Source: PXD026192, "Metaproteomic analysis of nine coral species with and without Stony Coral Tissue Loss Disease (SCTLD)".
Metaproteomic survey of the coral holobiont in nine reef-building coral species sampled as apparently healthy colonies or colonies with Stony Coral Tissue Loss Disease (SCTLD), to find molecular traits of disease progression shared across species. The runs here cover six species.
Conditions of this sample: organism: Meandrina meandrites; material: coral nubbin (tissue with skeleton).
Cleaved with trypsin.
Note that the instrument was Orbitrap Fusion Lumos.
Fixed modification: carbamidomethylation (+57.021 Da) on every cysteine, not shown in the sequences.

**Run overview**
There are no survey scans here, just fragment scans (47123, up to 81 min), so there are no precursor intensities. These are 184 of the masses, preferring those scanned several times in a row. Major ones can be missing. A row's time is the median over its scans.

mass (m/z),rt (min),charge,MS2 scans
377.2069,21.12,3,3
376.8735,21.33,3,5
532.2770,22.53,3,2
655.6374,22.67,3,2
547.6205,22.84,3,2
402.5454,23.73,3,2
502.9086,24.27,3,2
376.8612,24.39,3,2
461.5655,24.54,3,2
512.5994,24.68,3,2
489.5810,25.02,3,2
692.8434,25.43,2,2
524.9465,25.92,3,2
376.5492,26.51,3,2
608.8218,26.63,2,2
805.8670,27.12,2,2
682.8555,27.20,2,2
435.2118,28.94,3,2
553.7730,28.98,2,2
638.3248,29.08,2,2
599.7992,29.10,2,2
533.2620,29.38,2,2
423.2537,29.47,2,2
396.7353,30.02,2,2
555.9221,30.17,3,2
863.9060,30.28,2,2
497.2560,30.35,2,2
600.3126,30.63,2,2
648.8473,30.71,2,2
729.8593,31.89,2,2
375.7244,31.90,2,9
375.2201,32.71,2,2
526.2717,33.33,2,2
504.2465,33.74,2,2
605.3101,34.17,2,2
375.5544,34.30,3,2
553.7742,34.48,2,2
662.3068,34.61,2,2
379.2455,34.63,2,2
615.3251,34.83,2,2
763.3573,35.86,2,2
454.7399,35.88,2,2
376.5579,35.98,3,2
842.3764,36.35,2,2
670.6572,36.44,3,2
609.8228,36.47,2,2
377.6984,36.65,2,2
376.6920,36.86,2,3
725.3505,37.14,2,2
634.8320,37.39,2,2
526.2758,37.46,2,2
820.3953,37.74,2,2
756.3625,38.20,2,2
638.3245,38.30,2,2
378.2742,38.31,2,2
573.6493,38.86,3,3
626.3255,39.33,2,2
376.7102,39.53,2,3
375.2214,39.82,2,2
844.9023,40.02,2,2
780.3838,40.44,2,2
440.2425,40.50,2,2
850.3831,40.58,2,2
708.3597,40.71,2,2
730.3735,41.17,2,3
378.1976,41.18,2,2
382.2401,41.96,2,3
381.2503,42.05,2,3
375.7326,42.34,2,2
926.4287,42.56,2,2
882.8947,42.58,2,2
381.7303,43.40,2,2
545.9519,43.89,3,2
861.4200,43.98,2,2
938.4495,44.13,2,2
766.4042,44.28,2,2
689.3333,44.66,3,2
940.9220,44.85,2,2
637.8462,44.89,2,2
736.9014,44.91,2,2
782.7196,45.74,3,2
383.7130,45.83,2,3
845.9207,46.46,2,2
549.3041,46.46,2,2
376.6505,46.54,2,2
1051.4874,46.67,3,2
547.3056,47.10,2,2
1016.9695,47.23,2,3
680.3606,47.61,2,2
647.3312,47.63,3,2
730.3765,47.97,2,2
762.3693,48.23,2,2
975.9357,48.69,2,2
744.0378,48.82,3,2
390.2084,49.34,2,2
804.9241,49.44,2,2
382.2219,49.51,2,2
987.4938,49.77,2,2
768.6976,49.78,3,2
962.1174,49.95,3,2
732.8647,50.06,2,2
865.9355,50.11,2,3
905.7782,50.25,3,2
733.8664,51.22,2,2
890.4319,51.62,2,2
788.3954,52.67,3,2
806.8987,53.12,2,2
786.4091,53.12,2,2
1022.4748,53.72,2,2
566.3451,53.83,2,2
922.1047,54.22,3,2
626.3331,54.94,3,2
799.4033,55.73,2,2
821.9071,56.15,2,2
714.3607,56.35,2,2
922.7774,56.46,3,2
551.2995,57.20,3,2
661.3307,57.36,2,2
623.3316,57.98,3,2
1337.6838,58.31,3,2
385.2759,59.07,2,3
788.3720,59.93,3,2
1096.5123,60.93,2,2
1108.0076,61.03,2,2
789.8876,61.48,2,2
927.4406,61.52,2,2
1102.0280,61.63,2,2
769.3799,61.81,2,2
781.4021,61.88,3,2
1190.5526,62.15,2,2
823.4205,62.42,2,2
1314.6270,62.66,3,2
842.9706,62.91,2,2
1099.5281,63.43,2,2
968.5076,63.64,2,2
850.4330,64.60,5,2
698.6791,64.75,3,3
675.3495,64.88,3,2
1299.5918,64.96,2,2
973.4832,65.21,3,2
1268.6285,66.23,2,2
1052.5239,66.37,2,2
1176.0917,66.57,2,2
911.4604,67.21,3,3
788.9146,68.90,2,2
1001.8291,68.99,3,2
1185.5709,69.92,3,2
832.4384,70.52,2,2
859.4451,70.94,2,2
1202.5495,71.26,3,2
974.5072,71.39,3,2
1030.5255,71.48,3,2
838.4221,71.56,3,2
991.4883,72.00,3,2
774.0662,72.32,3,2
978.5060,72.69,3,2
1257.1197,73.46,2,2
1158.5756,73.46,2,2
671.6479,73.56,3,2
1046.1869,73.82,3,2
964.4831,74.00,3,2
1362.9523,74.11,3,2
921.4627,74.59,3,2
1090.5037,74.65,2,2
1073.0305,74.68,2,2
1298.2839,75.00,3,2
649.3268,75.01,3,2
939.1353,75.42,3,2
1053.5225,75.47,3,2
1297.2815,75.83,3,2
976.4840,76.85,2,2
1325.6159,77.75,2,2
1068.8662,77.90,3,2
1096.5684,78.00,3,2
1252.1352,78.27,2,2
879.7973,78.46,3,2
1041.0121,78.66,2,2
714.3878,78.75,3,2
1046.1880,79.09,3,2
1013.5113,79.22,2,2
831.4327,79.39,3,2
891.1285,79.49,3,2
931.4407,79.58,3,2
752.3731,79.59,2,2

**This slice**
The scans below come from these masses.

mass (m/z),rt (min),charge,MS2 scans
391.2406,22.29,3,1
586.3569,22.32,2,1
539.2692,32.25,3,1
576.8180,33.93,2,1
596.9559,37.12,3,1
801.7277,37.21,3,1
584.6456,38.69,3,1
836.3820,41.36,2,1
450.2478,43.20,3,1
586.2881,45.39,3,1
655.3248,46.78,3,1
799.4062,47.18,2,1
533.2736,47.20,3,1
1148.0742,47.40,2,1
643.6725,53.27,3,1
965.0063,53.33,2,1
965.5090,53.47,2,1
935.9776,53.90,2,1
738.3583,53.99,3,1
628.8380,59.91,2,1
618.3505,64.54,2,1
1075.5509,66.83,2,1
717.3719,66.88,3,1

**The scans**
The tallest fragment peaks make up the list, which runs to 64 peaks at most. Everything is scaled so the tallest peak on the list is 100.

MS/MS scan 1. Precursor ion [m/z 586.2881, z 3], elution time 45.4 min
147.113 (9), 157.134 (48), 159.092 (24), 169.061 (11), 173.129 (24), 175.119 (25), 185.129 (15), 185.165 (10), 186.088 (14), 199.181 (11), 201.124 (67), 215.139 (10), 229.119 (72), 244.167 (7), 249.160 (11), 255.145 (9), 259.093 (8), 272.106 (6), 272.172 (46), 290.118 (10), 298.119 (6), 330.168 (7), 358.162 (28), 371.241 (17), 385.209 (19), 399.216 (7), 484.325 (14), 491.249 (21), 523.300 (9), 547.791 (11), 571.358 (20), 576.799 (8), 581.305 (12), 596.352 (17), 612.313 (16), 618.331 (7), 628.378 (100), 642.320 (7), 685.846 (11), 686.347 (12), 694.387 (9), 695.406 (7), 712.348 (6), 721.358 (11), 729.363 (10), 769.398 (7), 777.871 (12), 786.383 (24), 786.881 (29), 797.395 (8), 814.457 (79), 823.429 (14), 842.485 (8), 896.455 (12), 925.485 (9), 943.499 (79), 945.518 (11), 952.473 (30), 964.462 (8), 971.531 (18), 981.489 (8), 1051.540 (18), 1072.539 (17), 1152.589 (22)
Peak labels:
157.134 a2
175.119 y1
185.129 b2
272.106 int MGT-H2O
290.118 int MGT
330.168 int TVE
358.162 int VEE
576.799 y9 2+
581.305 y4
642.320 y10 2+
694.387 y5
712.348 y12-H2O 2+
721.358 y12 2+
777.871 y13-H2O 2+
786.881 y13 2+
823.429 y6
952.473 y7
1051.540 y8
1152.589 y9
Top candidate: AIMGTMTVEEIYKDR
ID confidence: 0.90
Other possibilities: none found

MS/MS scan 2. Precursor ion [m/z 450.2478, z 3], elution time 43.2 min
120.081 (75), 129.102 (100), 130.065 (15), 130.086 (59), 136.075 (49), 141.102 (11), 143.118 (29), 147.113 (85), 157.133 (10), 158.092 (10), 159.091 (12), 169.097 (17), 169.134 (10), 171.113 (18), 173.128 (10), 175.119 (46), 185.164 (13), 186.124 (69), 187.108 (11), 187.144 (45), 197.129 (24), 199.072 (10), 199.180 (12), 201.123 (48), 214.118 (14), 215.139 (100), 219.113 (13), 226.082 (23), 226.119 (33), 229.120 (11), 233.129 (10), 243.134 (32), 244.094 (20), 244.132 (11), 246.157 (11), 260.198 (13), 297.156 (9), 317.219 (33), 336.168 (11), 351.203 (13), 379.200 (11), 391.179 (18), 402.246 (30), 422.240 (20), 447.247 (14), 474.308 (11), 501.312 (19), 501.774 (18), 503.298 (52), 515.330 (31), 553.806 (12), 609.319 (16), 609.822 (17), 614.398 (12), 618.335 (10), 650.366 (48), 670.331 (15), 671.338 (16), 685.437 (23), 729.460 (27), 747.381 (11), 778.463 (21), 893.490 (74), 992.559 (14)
Peak labels:
120.081 imm F
129.102 y1-H2O
130.086 y1-NH3
143.118 int GI-CO
147.113 y1
159.091 imm W
171.113 int GI
186.124 int NV-CO
214.118 int NV
215.139 a2
226.082 int EN-H2O
243.134 b2
244.094 int EN
244.132 int DK
260.198 y2
317.219 y3
391.179 int FWG
447.247 y7 2+
503.298 y4
553.806 y9 2+
609.319 y10-H2O 2+
609.822 y10-H2O 2+ isotope
650.366 y5
778.463 y6
893.490 y7
992.559 y8
Top candidate: LENVDKFWGIK
ID confidence: 0.99
Other possibilities: none found

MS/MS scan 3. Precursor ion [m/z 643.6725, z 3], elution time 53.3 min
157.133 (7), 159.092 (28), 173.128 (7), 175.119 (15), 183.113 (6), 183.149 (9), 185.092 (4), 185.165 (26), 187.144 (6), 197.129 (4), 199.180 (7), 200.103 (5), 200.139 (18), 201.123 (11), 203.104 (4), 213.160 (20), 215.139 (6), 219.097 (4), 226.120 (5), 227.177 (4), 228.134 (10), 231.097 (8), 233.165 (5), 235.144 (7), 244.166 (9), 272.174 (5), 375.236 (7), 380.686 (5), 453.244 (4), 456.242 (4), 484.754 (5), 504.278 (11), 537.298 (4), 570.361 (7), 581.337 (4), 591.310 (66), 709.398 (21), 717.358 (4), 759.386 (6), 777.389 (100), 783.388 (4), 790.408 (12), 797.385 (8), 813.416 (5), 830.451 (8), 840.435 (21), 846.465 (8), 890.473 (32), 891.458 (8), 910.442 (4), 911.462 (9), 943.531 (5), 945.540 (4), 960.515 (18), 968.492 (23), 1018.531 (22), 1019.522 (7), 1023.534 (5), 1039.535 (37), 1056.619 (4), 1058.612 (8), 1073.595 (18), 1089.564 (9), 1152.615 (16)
Peak labels:
159.092 imm W
173.128 int TV-CO
175.119 y1
183.113 int TV-H2O
200.103 int AGA
200.139 int NI-CO
201.123 int TV
203.104 int ET-CO
226.120 b4-NH3 2+
228.134 int NI
231.097 int ET
375.236 y3
380.686 y6-NH3 2+
453.244 int PQNI
456.242 b9 2+
484.754 b10 2+
504.278 y4
581.337 b5
591.310 y5
709.398 b7
777.389 y6
840.435 b8
890.473 y7
968.492 b10
1018.531 y9
1039.535 b11
1089.564 y10
1152.615 b12
Top candidate: KPQNIAGMAGALWSETVR
ID confidence: 0.99
Other possibilities: none found

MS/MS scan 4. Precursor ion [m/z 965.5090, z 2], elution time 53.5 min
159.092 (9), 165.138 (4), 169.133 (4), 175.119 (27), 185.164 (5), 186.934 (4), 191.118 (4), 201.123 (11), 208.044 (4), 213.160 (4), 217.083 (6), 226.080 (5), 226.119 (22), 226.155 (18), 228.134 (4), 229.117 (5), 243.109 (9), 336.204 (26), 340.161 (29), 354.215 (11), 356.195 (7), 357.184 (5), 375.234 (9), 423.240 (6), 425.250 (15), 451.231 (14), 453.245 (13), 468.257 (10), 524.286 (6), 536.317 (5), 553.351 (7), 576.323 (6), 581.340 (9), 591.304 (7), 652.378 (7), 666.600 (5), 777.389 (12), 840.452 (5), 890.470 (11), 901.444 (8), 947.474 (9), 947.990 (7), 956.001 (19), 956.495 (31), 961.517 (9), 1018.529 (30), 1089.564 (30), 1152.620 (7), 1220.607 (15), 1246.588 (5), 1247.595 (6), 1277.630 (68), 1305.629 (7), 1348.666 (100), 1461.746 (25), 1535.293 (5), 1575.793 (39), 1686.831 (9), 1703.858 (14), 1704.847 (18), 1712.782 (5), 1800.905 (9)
Peak labels:
159.092 imm W
175.119 y1
201.123 int TV
217.083 int SE
226.119 int PQ
226.155 b2
228.134 int NI
243.109 int QN
336.204 b3-H2O
340.161 int PQN
354.215 b3
356.195 int QNI
375.234 y3
451.231 b4-NH3
453.245 int PQNI
468.257 b4
524.286 int PQNIA
581.340 b5
591.304 y5
652.378 b6
777.389 y6
890.470 y7
956.001 parent-H2O 2+
956.495 parent-NH3 2+
961.517 y8
1018.529 y9
1089.564 y10
1152.620 b12
1220.607 y11
1277.630 y12
1348.666 y13
1461.746 y14
1575.793 y15
1686.831 y16-NH3
1703.858 y16
1704.847 y16 isotope
1800.905 y17
Top candidate: KPQNIAGMAGALWSETVR via the M+1 peak
ID confidence: 0.99
Other possibilities: none found

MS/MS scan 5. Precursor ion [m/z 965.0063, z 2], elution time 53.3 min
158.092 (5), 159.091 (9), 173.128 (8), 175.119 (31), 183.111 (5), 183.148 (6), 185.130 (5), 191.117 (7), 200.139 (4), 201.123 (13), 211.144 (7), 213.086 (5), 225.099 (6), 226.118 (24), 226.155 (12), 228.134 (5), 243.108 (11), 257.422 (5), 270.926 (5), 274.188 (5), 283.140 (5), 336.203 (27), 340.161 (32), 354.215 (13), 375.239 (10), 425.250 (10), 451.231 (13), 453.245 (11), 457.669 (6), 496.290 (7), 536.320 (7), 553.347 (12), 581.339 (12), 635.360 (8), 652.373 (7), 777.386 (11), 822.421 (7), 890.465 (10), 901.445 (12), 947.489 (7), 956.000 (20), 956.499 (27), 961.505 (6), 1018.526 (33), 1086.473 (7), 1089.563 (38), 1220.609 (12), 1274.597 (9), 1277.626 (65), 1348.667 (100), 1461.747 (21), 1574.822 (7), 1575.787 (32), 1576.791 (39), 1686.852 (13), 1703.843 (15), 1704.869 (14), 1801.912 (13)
The same neutral mass as scan 3, in a different charge state and at about the same time. Recurring here: that scan's b5, y1, y3, y6, y7, y9 and y10.
Peak labels:
158.092 y1-NH3
159.091 imm W
173.128 int TV-CO
175.119 y1
183.111 int TV-H2O
200.139 int NI-CO
201.123 int TV
226.118 int PQ
226.155 b2
228.134 int NI
243.108 int QN
274.188 y2
336.203 b3-H2O
340.161 int PQN
354.215 b3
375.239 y3
451.231 b4-NH3
453.245 int PQNI
553.347 a5
581.339 b5
652.373 b6
777.386 y6
822.421 b8-H2O
890.465 y7
956.000 parent-H2O 2+
956.499 parent-NH3 2+
961.505 y8
1018.526 y9
1089.563 y10
1220.609 y11
1277.626 y12
1348.667 y13
1461.747 y14
1575.787 y15
1576.791 y15 isotope
1703.843 y16
Top candidate: KPQNIAGMAGALWSETVR
ID confidence: 0.98
Other possibilities: none found

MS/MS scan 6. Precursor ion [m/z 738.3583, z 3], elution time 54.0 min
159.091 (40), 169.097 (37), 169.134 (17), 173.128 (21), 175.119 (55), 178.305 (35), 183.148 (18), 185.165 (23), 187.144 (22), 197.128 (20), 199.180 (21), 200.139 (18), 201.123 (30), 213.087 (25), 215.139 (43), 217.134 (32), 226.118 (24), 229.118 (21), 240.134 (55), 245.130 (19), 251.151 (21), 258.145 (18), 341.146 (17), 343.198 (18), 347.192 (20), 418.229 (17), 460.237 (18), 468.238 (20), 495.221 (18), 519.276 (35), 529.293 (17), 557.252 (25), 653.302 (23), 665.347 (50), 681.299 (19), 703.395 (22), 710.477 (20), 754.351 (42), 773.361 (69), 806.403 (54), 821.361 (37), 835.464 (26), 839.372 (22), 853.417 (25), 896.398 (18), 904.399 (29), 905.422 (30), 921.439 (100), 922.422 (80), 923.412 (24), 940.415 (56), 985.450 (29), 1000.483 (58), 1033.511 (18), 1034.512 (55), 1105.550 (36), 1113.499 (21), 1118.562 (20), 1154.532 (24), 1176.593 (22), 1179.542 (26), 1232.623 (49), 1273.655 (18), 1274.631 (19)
Peak labels: nothing assigned
Top candidate: no confident match

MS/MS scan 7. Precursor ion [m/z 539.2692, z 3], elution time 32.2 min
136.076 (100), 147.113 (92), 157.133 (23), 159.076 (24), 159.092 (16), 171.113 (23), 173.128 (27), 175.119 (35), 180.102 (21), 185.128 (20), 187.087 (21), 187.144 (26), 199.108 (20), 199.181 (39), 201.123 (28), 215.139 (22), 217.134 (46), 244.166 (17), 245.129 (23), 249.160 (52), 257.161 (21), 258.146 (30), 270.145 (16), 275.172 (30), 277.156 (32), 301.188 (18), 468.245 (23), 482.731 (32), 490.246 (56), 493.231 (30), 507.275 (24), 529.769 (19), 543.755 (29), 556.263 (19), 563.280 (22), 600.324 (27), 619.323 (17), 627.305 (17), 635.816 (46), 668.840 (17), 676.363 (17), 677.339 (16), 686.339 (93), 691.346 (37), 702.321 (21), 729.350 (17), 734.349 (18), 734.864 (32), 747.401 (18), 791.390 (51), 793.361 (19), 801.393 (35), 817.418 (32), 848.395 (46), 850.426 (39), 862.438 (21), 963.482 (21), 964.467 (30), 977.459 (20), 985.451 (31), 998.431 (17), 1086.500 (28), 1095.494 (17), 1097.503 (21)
Peak labels:
147.113 y1
217.134 a2
245.129 b2
257.161 y2-H2O
258.146 y2-NH3
270.145 int PTA
275.172 y2
490.246 y13 3+
493.231 y8 2+
543.755 y9 2+
556.263 b10 2+
619.323 y5
627.305 y11-NH3 2+
635.816 y11 2+
677.339 y12-H2O 2+
686.339 y12 2+
734.349 y6
734.864 y13 2+
848.395 y7
985.451 y8
1086.500 y9
Top candidate: FPTALTHNDNMVQK
ID confidence: 0.99
Other possibilities: none found

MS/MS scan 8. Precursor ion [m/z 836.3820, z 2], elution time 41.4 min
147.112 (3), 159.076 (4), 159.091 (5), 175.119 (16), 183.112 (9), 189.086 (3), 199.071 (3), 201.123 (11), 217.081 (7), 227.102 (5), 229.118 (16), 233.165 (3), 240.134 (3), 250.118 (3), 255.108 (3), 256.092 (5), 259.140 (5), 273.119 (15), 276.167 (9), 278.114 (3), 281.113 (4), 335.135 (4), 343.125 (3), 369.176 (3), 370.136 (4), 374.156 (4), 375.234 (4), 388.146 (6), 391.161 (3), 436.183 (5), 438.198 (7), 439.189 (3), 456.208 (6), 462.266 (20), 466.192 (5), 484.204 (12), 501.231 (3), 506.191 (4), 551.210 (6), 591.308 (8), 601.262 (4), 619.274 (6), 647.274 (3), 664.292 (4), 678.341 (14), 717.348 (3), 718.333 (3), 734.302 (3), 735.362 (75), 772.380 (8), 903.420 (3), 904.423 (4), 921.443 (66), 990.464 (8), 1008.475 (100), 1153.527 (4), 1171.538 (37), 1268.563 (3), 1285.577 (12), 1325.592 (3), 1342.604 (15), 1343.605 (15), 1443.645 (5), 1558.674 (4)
Peak labels:
159.076 int TG
159.091 imm W
175.119 y1
189.086 int DT-CO
199.071 int DT-H2O
201.123 a2
217.081 int DT
229.118 b2
250.118 int NY-CO
255.108 int TGN-H2O
259.140 y2-NH3
273.119 int TGN
276.167 y2
278.114 int NY
335.135 int GNY
369.176 b4-H2O
375.234 y3
388.146 int DTGN
436.183 int TGNY
462.266 y4
484.204 b5-NH3
501.231 b5
591.308 y5
664.292 b6
678.341 y6
717.348 y7-H2O
718.333 y7-NH3
734.302 b7-NH3
735.362 y7
904.423 y8-NH3
921.443 y8
990.464 y9-H2O
1008.475 y9
1153.527 y10-H2O
1171.538 y10
1268.563 y11-NH3
1285.577 y11
1342.604 y12
1343.605 y12 isotope
1443.645 y13
1558.674 y14
Top candidate: LDTGNYSWGSESVTR
ID confidence: 0.99
Other possibilities: none found

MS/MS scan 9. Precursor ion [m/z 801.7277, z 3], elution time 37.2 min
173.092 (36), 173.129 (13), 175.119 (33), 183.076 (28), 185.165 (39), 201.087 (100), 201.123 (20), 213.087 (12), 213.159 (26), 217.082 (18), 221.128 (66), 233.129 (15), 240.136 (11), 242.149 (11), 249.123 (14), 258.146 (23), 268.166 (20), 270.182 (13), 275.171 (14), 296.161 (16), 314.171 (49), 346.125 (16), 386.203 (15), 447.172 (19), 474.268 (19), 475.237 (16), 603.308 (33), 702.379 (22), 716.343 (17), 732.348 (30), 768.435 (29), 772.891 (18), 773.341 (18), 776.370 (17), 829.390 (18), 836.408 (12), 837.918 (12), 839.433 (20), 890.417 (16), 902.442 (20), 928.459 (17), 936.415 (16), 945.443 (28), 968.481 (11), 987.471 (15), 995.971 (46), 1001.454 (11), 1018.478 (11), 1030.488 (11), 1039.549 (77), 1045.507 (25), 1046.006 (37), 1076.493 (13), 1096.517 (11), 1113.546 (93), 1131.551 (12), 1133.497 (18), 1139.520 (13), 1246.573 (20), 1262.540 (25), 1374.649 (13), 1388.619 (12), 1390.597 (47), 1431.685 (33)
Peak labels:
173.092 a2
173.129 int VT-CO
183.076 b2-H2O
185.165 int IV-CO
201.087 b2
201.123 int VT
213.159 int IV
217.082 int SE
258.146 y2-NH3
275.171 y2
296.161 b3-H2O
314.171 b3
346.125 int SEE
386.203 y3-NH3
447.172 int TSEE
474.268 y4
603.308 y5
702.379 y6
716.343 y12 2+
772.891 y13 2+
839.433 y7
945.443 y16 2+
968.481 y8
987.471 y17-NH3 2+
995.971 y17 2+
1045.507 y18 2+
1046.006 y18 2+ isotope
1113.546 y9-H2O
1131.551 y9
1246.573 y10
1374.649 y11
1431.685 y12
Top candidate: EAIVTSEEIGKDYEHVEAQQK
ID confidence: 0.99
Other possibilities: none found

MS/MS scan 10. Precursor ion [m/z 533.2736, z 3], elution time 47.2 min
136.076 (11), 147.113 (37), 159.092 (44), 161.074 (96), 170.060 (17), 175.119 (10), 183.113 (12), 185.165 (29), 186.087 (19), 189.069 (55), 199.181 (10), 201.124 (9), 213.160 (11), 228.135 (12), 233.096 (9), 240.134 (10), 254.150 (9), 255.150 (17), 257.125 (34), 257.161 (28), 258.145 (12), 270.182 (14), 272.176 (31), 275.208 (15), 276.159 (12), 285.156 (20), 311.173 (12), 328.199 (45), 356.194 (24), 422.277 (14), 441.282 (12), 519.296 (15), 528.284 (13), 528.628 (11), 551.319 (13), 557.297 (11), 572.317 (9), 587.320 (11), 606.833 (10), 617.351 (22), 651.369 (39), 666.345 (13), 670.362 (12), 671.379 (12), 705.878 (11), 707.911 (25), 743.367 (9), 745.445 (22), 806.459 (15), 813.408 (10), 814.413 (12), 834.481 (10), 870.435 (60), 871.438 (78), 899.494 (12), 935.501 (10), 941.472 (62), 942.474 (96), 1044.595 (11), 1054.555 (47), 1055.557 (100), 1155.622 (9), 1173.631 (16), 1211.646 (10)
Peak labels:
147.113 y1
161.074 a2
186.087 int GAG
189.069 b2
228.135 int AGV
257.125 int AGAG
270.182 int GVL
275.208 y2
285.156 int GAGV
422.277 y3
551.319 y4
666.345 y5
813.408 y6
870.435 y7
941.472 y8
1054.555 y9
Top candidate: GMAGAGVLAGFDEFKK
ID confidence: 0.99
Other possibilities: none found

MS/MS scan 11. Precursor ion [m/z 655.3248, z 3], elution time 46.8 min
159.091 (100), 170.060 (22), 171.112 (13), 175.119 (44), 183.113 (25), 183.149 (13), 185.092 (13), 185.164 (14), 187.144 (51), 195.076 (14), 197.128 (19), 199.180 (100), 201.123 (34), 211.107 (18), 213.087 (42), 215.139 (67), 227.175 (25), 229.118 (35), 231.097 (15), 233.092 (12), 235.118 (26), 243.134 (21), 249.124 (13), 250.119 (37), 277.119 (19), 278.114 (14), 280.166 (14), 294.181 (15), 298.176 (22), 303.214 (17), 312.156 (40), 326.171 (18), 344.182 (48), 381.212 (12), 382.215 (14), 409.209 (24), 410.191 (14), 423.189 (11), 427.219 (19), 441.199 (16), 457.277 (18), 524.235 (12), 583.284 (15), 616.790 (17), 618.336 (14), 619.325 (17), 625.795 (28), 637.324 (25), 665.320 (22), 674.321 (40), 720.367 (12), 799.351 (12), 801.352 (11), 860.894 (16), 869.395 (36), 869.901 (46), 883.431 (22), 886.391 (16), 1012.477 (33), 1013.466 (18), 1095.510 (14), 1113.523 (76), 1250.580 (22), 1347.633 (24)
Peak labels:
175.119 y1
199.180 a2
227.175 b2
616.790 y10-H2O 2+
619.325 y5
625.795 y10 2+
665.320 y11-H2O 2+
674.321 y11 2+
720.367 y6
869.395 y14 2+
869.901 y14 2+ isotope
883.431 y7
1012.477 y8
1095.510 y9-H2O
1113.523 y9
1250.580 y10
1347.633 y11
Top candidate: LIFENPHTEYTMEALR
ID confidence: 0.99
Other possibilities: none found

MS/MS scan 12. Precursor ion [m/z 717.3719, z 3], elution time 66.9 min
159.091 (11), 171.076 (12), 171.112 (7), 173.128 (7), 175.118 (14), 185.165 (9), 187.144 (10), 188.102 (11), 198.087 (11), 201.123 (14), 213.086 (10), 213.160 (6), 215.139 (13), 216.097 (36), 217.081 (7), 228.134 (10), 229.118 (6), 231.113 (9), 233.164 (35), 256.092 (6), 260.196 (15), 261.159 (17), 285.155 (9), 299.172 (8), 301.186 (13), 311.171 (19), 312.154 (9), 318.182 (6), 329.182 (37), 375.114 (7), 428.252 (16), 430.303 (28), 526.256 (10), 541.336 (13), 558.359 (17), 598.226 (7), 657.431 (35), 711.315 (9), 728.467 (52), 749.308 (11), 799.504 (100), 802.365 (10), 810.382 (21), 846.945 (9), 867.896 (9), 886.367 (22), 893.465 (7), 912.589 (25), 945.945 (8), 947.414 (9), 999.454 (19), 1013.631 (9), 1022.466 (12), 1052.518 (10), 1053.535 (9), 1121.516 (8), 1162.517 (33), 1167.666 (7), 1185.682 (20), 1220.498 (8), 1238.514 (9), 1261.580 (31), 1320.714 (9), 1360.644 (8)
Peak labels:
171.112 int AV
185.165 int LV-CO
187.144 y3 2+
188.102 a2
198.087 b2-H2O
213.160 int LV
215.139 int TL
216.097 b2
217.081 int DT
228.134 int VQ
260.196 y2
285.155 int VQG
299.172 int AVQ
301.186 a3
311.171 b3-H2O
312.154 b3-NH3
329.182 b3
375.114 int GSDD
428.252 b4
430.303 y4
541.336 y5-NH3
558.359 y5
657.431 y6
728.467 y7
799.504 y8
802.365 b8
912.589 y9
947.414 b9-H2O
1013.631 y10
1167.666 y12-H2O
1185.682 y12
1220.498 b12-H2O
1238.514 b12
Top candidate: NTLVGSDDYGDTLAAVQGLLK
ID confidence: 0.99
Other possibilities: none found

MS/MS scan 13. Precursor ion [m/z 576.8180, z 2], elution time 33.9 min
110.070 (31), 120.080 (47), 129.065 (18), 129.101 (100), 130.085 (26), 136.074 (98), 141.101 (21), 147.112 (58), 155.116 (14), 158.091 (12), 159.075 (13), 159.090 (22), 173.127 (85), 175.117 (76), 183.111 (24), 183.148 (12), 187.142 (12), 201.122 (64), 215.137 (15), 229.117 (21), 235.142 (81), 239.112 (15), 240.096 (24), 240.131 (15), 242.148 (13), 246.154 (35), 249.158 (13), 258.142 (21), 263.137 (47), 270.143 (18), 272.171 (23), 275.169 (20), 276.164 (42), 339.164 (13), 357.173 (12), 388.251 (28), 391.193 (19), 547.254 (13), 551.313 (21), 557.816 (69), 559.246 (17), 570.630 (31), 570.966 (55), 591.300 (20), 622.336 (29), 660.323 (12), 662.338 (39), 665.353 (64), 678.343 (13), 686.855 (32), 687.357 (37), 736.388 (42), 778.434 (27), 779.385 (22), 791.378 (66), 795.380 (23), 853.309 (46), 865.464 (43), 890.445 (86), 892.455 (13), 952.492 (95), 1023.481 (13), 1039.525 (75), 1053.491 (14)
Peak labels:
129.101 y1-H2O
130.085 y1-NH3
136.074 imm Y
147.112 y1
173.127 a2
183.111 b2-H2O
201.122 b2
258.142 y2-NH3
270.143 b3-H2O
275.169 y2
357.173 b4-H2O
388.251 y3
391.193 int INY
551.313 y4
665.353 y5
778.434 y6
865.464 y7
952.492 y8
1039.525 y9
Top candidate: LSSSINYLQK
ID confidence: 0.99
Other possibilities: none found

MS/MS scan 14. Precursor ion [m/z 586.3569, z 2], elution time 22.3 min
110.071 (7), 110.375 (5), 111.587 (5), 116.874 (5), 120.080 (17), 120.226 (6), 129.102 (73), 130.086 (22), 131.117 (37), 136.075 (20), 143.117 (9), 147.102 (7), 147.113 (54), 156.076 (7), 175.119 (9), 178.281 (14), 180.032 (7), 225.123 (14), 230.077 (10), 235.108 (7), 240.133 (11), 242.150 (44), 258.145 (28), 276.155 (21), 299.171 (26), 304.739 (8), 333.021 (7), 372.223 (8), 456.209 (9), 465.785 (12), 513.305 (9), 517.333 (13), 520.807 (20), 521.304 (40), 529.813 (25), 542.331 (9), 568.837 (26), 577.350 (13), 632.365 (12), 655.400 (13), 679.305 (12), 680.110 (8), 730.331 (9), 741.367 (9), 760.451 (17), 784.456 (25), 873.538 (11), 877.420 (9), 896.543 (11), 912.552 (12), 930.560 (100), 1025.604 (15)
Peak labels:
129.102 y1-H2O
130.086 y1-NH3
147.113 y1
225.123 b2-NH3
242.150 b2
258.145 y2-H2O
276.155 y2
299.171 b3
372.223 int KDK
465.785 y8 2+
513.305 b9 2+
517.333 y4
520.807 y9-H2O 2+
521.304 y9-NH3 2+
529.813 y9 2+
577.350 parent-H2O 2+
632.365 y5
760.451 y6
873.538 y7
912.552 y8-H2O
930.560 y8
1025.604 b9
Top candidate: LQGLKDKIEK
ID confidence: 0.99
Other possibilities: none found

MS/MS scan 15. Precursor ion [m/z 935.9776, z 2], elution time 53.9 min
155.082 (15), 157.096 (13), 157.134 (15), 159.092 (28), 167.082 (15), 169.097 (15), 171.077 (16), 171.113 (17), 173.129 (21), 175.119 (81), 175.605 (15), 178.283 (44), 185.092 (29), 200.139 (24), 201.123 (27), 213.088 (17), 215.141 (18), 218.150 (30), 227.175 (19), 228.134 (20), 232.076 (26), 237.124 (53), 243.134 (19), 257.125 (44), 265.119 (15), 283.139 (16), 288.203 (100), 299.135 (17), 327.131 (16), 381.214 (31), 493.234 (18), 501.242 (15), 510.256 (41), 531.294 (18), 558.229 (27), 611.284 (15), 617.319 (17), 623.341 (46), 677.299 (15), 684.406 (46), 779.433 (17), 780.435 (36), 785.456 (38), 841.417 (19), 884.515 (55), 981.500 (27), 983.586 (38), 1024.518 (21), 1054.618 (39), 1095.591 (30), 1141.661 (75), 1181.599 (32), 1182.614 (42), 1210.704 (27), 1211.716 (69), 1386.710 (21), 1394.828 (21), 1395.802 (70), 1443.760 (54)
Peak labels:
175.119 y1
237.124 a2
265.119 b2
288.203 y2
684.406 y6
785.456 y7
884.515 y8
983.586 y9
1054.618 y10
1141.661 y11
1443.760 y15
Top candidate: TYYGGGMSAVVTPIADIR
ID confidence: 0.99
Other possibilities: none found

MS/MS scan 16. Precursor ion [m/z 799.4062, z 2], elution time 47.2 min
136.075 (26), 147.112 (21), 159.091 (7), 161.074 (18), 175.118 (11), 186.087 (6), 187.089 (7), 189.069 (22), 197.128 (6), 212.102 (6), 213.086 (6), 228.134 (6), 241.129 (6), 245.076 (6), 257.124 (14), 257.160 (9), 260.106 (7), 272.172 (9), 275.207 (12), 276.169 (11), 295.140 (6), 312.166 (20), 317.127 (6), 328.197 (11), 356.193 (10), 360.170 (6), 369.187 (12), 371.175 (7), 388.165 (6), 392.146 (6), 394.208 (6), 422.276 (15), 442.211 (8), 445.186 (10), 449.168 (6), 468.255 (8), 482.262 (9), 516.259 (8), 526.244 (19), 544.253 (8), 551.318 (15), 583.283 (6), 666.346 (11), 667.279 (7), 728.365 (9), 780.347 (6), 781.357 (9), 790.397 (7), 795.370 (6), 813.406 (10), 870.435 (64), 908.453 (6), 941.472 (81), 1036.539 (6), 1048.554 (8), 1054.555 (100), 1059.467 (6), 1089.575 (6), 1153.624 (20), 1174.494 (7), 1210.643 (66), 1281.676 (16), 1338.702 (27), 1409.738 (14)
The same neutral mass as scan 10, in a different charge state and at about the same time. Recurring here: that scan's y2, y3, y4, y5, y6, y7, y8 and y9.
Peak labels:
147.112 y1
161.074 a2
186.087 int GAG
189.069 b2
228.134 int AGV
245.076 int DE
257.124 int AGAG
260.106 b3
275.207 y2
276.169 int FK
317.127 b4
360.170 a5
388.165 b5
392.146 int FDE
422.276 y3
445.186 b6
449.168 int GFDE
516.259 a7
526.244 b7-H2O
544.253 b7
551.318 y4
666.346 y5
790.397 parent-H2O 2+
813.406 y6
870.435 y7
941.472 y8
1036.539 y9-H2O
1054.555 y9
1153.624 y10
1210.643 y11
1281.676 y12
1338.702 y13
1409.738 y14
Top candidate: GMAGAGVLAGFDEFKK
ID confidence: 0.99
Other possibilities: none found

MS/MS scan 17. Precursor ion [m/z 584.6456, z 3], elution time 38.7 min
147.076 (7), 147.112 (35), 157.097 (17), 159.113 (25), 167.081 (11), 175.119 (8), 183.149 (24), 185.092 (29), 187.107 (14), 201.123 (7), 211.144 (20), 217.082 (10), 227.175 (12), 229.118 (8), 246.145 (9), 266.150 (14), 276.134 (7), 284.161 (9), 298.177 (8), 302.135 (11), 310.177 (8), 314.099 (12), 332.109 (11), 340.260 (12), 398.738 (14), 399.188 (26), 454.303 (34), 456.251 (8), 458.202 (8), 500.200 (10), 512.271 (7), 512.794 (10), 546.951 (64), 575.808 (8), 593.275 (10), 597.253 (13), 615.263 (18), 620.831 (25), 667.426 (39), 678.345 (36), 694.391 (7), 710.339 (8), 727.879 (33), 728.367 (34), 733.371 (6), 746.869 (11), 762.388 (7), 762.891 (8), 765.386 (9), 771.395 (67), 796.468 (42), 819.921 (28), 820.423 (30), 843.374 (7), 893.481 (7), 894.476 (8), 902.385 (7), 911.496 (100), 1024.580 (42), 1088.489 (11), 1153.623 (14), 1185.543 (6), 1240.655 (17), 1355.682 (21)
Peak labels: nothing assigned
Top candidate: none found

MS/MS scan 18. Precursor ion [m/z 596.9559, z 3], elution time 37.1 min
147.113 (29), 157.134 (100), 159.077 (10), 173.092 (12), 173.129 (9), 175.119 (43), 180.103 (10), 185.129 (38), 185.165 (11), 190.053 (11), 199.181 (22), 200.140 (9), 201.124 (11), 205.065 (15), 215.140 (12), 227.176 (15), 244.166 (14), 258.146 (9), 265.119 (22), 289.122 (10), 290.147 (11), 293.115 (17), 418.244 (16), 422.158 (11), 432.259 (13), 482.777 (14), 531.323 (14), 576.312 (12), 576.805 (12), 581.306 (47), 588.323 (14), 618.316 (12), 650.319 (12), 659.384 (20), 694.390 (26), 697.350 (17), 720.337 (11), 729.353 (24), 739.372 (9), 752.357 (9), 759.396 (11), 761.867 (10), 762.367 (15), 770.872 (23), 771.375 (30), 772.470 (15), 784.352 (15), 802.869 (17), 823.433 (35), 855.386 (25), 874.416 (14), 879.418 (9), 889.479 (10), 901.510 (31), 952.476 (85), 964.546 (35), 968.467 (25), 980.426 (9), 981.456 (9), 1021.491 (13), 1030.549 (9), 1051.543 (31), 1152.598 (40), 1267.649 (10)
Compared with scan 1, the neutral mass is about 32.00 Da heavier. Shared peaks include that scan's y1, y4, y5, y6, y7, y8, y9 and y9 2+. Shifted by that mass, divided by the ion's charge: scan 1's y13 2+ to 802.869.
Peak labels:
157.134 a2
159.077 int GT
173.129 int TV-CO
175.119 y1
185.129 b2
201.124 int TV
205.065 int M[Oxidation]G
290.147 y2
418.244 y3
576.805 y9 2+
581.306 y4
618.316 y10-CH4SO 2+
650.319 y10 2+
694.390 y5
697.350 y12-CH4SO 2+
729.353 y12 2+
770.872 y13-CH4SO 2+
771.375 y13-CH4SO 2+ isotope
802.869 y13 2+
823.433 y6
952.476 y7
1051.543 y8
1152.598 y9
Top candidate: AIM[Oxidation]GTM[Oxidation]TVEEIYKDR
ID confidence: 0.99
Other possibilities: none found

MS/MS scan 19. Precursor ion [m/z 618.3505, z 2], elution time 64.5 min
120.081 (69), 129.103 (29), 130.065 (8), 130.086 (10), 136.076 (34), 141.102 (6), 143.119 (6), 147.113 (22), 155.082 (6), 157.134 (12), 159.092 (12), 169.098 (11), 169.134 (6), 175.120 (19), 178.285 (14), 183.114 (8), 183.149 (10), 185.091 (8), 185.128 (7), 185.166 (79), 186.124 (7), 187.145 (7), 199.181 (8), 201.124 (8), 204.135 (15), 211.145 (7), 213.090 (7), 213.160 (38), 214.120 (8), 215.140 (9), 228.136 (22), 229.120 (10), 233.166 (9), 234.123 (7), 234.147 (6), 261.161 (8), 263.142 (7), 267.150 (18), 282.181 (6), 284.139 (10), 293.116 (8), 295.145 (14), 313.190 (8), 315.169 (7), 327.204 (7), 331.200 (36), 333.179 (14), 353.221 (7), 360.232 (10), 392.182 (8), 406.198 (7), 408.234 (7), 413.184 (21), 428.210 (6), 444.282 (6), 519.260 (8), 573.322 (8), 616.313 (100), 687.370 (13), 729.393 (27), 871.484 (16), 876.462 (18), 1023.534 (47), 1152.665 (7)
Peak labels:
120.081 imm F
129.103 y1-H2O
130.086 y1-NH3
147.113 y1
159.092 imm W
183.149 int LP-CO
185.166 a2
186.124 y2-H2O
204.135 y2
211.145 int LP
213.160 b2
233.166 int IF-CO
261.161 int IF
267.150 int FF-CO
284.139 int PW
295.145 int FF
315.169 y3-H2O
333.179 y3
360.232 b3
413.184 int PWE
519.260 y4
616.313 y5
729.393 y6
876.462 y7
1023.534 y8
Top candidate: VIFFLPWEGK
ID confidence: 0.90
Other possibilities: none found

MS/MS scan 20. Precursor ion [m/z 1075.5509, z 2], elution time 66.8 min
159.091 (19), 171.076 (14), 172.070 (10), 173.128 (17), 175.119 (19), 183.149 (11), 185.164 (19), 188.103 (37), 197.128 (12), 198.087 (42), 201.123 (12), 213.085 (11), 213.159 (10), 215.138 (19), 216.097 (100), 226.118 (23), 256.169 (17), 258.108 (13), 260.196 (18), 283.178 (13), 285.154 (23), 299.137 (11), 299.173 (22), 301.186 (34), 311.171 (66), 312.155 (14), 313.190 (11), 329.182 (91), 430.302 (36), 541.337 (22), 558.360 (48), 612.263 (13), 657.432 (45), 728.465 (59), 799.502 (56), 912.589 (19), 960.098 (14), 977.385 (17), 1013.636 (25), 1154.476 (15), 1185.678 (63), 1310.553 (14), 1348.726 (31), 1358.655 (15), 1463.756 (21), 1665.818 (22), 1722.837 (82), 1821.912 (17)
The same neutral mass as scan 12, in a different charge state and at about the same time. The peaks in common include that scan's y4, y5, y6, y7, y8, y9, y10 and y12.
Peak labels:
185.164 int LV-CO
188.103 a2
197.128 int TL-H2O
198.087 b2-H2O
213.159 int LV
215.138 int TL
216.097 b2
260.196 y2
285.154 int VQG
299.173 int AVQ
301.186 a3
311.171 b3-H2O
312.155 b3-NH3
329.182 b3
430.302 y4
541.337 y5-NH3
558.360 y5
657.432 y6
728.465 y7
799.502 y8
912.589 y9
1013.636 y10
1185.678 y12
1348.726 y13
1463.756 y14
1665.818 y16
1722.837 y17
1821.912 y18
Top candidate: NTLVGSDDYGDTLAAVQGLLK
ID confidence: 0.99
Other possibilities: none found

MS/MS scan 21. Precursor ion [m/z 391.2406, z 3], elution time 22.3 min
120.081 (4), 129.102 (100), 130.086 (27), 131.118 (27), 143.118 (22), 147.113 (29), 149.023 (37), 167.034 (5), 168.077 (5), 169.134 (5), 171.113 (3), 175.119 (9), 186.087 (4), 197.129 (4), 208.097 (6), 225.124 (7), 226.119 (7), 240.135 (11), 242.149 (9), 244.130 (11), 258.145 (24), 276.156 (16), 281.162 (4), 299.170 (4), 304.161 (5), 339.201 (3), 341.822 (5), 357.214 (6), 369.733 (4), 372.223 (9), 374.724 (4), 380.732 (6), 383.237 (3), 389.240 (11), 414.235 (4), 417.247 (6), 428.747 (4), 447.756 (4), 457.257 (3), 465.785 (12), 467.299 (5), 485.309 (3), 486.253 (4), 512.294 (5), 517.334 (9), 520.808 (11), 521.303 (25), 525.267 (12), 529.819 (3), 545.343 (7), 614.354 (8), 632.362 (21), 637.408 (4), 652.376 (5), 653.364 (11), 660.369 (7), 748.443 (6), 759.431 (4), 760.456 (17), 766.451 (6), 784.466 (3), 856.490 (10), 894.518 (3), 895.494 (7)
Same neutral mass as scan 14, at another charge and at about the same time. Shared peaks include that scan's b3, y1, y2, y4, y5, y6, y8 2+ and y9 2+.
Peak labels:
129.102 y1-H2O
130.086 y1-NH3
147.113 y1
225.124 b2-NH3
242.149 b2
258.145 y2-H2O
276.156 y2
281.162 b3-H2O
299.170 b3
357.214 int LKD
372.223 y6-NH3 2+
380.732 y6 2+
383.237 b7-H2O 2+
389.240 y3
414.235 int GLKD
465.785 y8 2+
485.309 int LKDK
486.253 int DKIE
517.334 y4
520.808 y9-H2O 2+
521.303 y9-NH3 2+
529.819 y9 2+
614.354 y5-H2O
632.362 y5
760.456 y6
766.451 b7-NH3
Top candidate: LQGLKDKIEK
ID confidence: 0.99
Other possibilities: none found

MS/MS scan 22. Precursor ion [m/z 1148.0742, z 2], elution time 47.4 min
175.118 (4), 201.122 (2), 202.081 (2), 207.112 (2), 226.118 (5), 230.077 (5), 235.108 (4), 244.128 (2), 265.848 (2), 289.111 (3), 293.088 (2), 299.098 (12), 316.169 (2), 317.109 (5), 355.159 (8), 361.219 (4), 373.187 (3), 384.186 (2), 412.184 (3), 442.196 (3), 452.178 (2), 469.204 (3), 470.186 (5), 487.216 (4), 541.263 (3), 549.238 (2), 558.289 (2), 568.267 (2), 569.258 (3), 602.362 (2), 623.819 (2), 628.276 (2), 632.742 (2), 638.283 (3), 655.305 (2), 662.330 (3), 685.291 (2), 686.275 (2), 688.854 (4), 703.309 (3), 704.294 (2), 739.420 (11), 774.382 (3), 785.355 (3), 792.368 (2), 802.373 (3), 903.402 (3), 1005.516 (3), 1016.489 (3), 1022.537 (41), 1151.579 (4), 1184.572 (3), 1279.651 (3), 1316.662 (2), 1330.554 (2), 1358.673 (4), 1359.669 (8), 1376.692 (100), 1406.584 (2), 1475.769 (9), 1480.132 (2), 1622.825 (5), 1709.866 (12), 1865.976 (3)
Peak labels:
175.118 y1
201.122 int SL
202.081 a2
207.112 int SF-CO
226.118 int PQ
230.077 b2
235.108 int SF
244.128 int GVS
289.111 a3
299.098 b3-H2O
317.109 b3
355.159 int PQE
361.219 y3
412.184 b4-H2O
469.204 b5-H2O
470.186 b5-NH3
487.216 b5
549.238 int PGEHQ
568.267 b6-H2O
569.258 b6-NH3
602.362 y5
655.305 b7-H2O
662.330 int PGEHQI
688.854 y12 2+
739.420 y6
802.373 b8-H2O
1005.516 y9-NH3
1022.537 y9
1151.579 y10
1279.651 y11
1358.673 y12-H2O
1359.669 y12-NH3
1376.692 y12
1475.769 y13
1622.825 y14
1709.866 y15
Top candidate: DNSLGVSFVPQEPGEHQISVR
ID confidence: 0.99
Other possibilities: none found

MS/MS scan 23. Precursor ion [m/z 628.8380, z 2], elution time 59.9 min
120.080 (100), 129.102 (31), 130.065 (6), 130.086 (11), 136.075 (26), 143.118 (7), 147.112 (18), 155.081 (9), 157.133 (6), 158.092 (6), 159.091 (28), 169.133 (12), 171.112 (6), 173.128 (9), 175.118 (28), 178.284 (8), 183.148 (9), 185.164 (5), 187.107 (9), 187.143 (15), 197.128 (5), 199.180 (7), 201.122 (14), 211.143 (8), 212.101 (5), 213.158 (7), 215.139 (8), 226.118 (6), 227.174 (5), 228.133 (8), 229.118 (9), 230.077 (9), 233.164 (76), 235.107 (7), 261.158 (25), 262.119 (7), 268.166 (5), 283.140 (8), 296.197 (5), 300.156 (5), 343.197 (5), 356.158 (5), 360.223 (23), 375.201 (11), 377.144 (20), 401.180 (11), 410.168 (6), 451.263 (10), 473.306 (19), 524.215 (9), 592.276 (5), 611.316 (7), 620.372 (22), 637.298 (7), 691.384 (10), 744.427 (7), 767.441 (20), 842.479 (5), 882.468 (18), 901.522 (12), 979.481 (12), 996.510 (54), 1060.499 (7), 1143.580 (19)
Peak labels:
120.080 imm F
129.102 y1-H2O
130.086 y1-NH3
147.112 y1
228.133 int LN
230.077 int ND
233.164 a2
261.158 b2
262.119 int FN
343.197 y3-NH3
360.223 y3
375.201 b3
377.144 int FND
410.168 int DFF
473.306 y4
524.215 int FNDF
620.372 y5
637.298 b5
767.441 y6
882.468 y7
979.481 y8-NH3
996.510 y8
1143.580 y9
Top candidate: LFNDFFLNVK
ID confidence: 0.99
Other possibilities: none found

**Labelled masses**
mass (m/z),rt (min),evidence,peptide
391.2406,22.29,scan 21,LQGLKDKIEK
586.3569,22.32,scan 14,LQGLKDKIEK
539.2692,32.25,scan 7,FPTALTHNDNMVQK
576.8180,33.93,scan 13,LSSSINYLQK
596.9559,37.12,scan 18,AIM[Oxidation]GTM[Oxidation]TVEEIYKDR
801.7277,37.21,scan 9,EAIVTSEEIGKDYEHVEAQQK
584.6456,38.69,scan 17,unassigned
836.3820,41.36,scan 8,LDTGNYSWGSESVTR
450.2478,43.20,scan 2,LENVDKFWGIK
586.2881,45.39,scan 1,AIMGTMTVEEIYKDR
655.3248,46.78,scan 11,LIFENPHTEYTMEALR
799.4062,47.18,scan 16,GMAGAGVLAGFDEFKK
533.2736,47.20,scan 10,GMAGAGVLAGFDEFKK
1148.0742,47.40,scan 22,DNSLGVSFVPQEPGEHQISVR
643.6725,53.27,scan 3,KPQNIAGMAGALWSETVR
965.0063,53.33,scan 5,KPQNIAGMAGALWSETVR
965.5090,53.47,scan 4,KPQNIAGMAGALWSETVR via the M+1 peak
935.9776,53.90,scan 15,TYYGGGMSAVVTPIADIR
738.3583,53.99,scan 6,unassigned
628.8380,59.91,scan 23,LFNDFFLNVK
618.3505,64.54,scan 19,VIFFLPWEGK
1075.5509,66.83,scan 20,NTLVGSDDYGDTLAAVQGLLK
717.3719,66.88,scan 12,NTLVGSDDYGDTLAAVQGLLK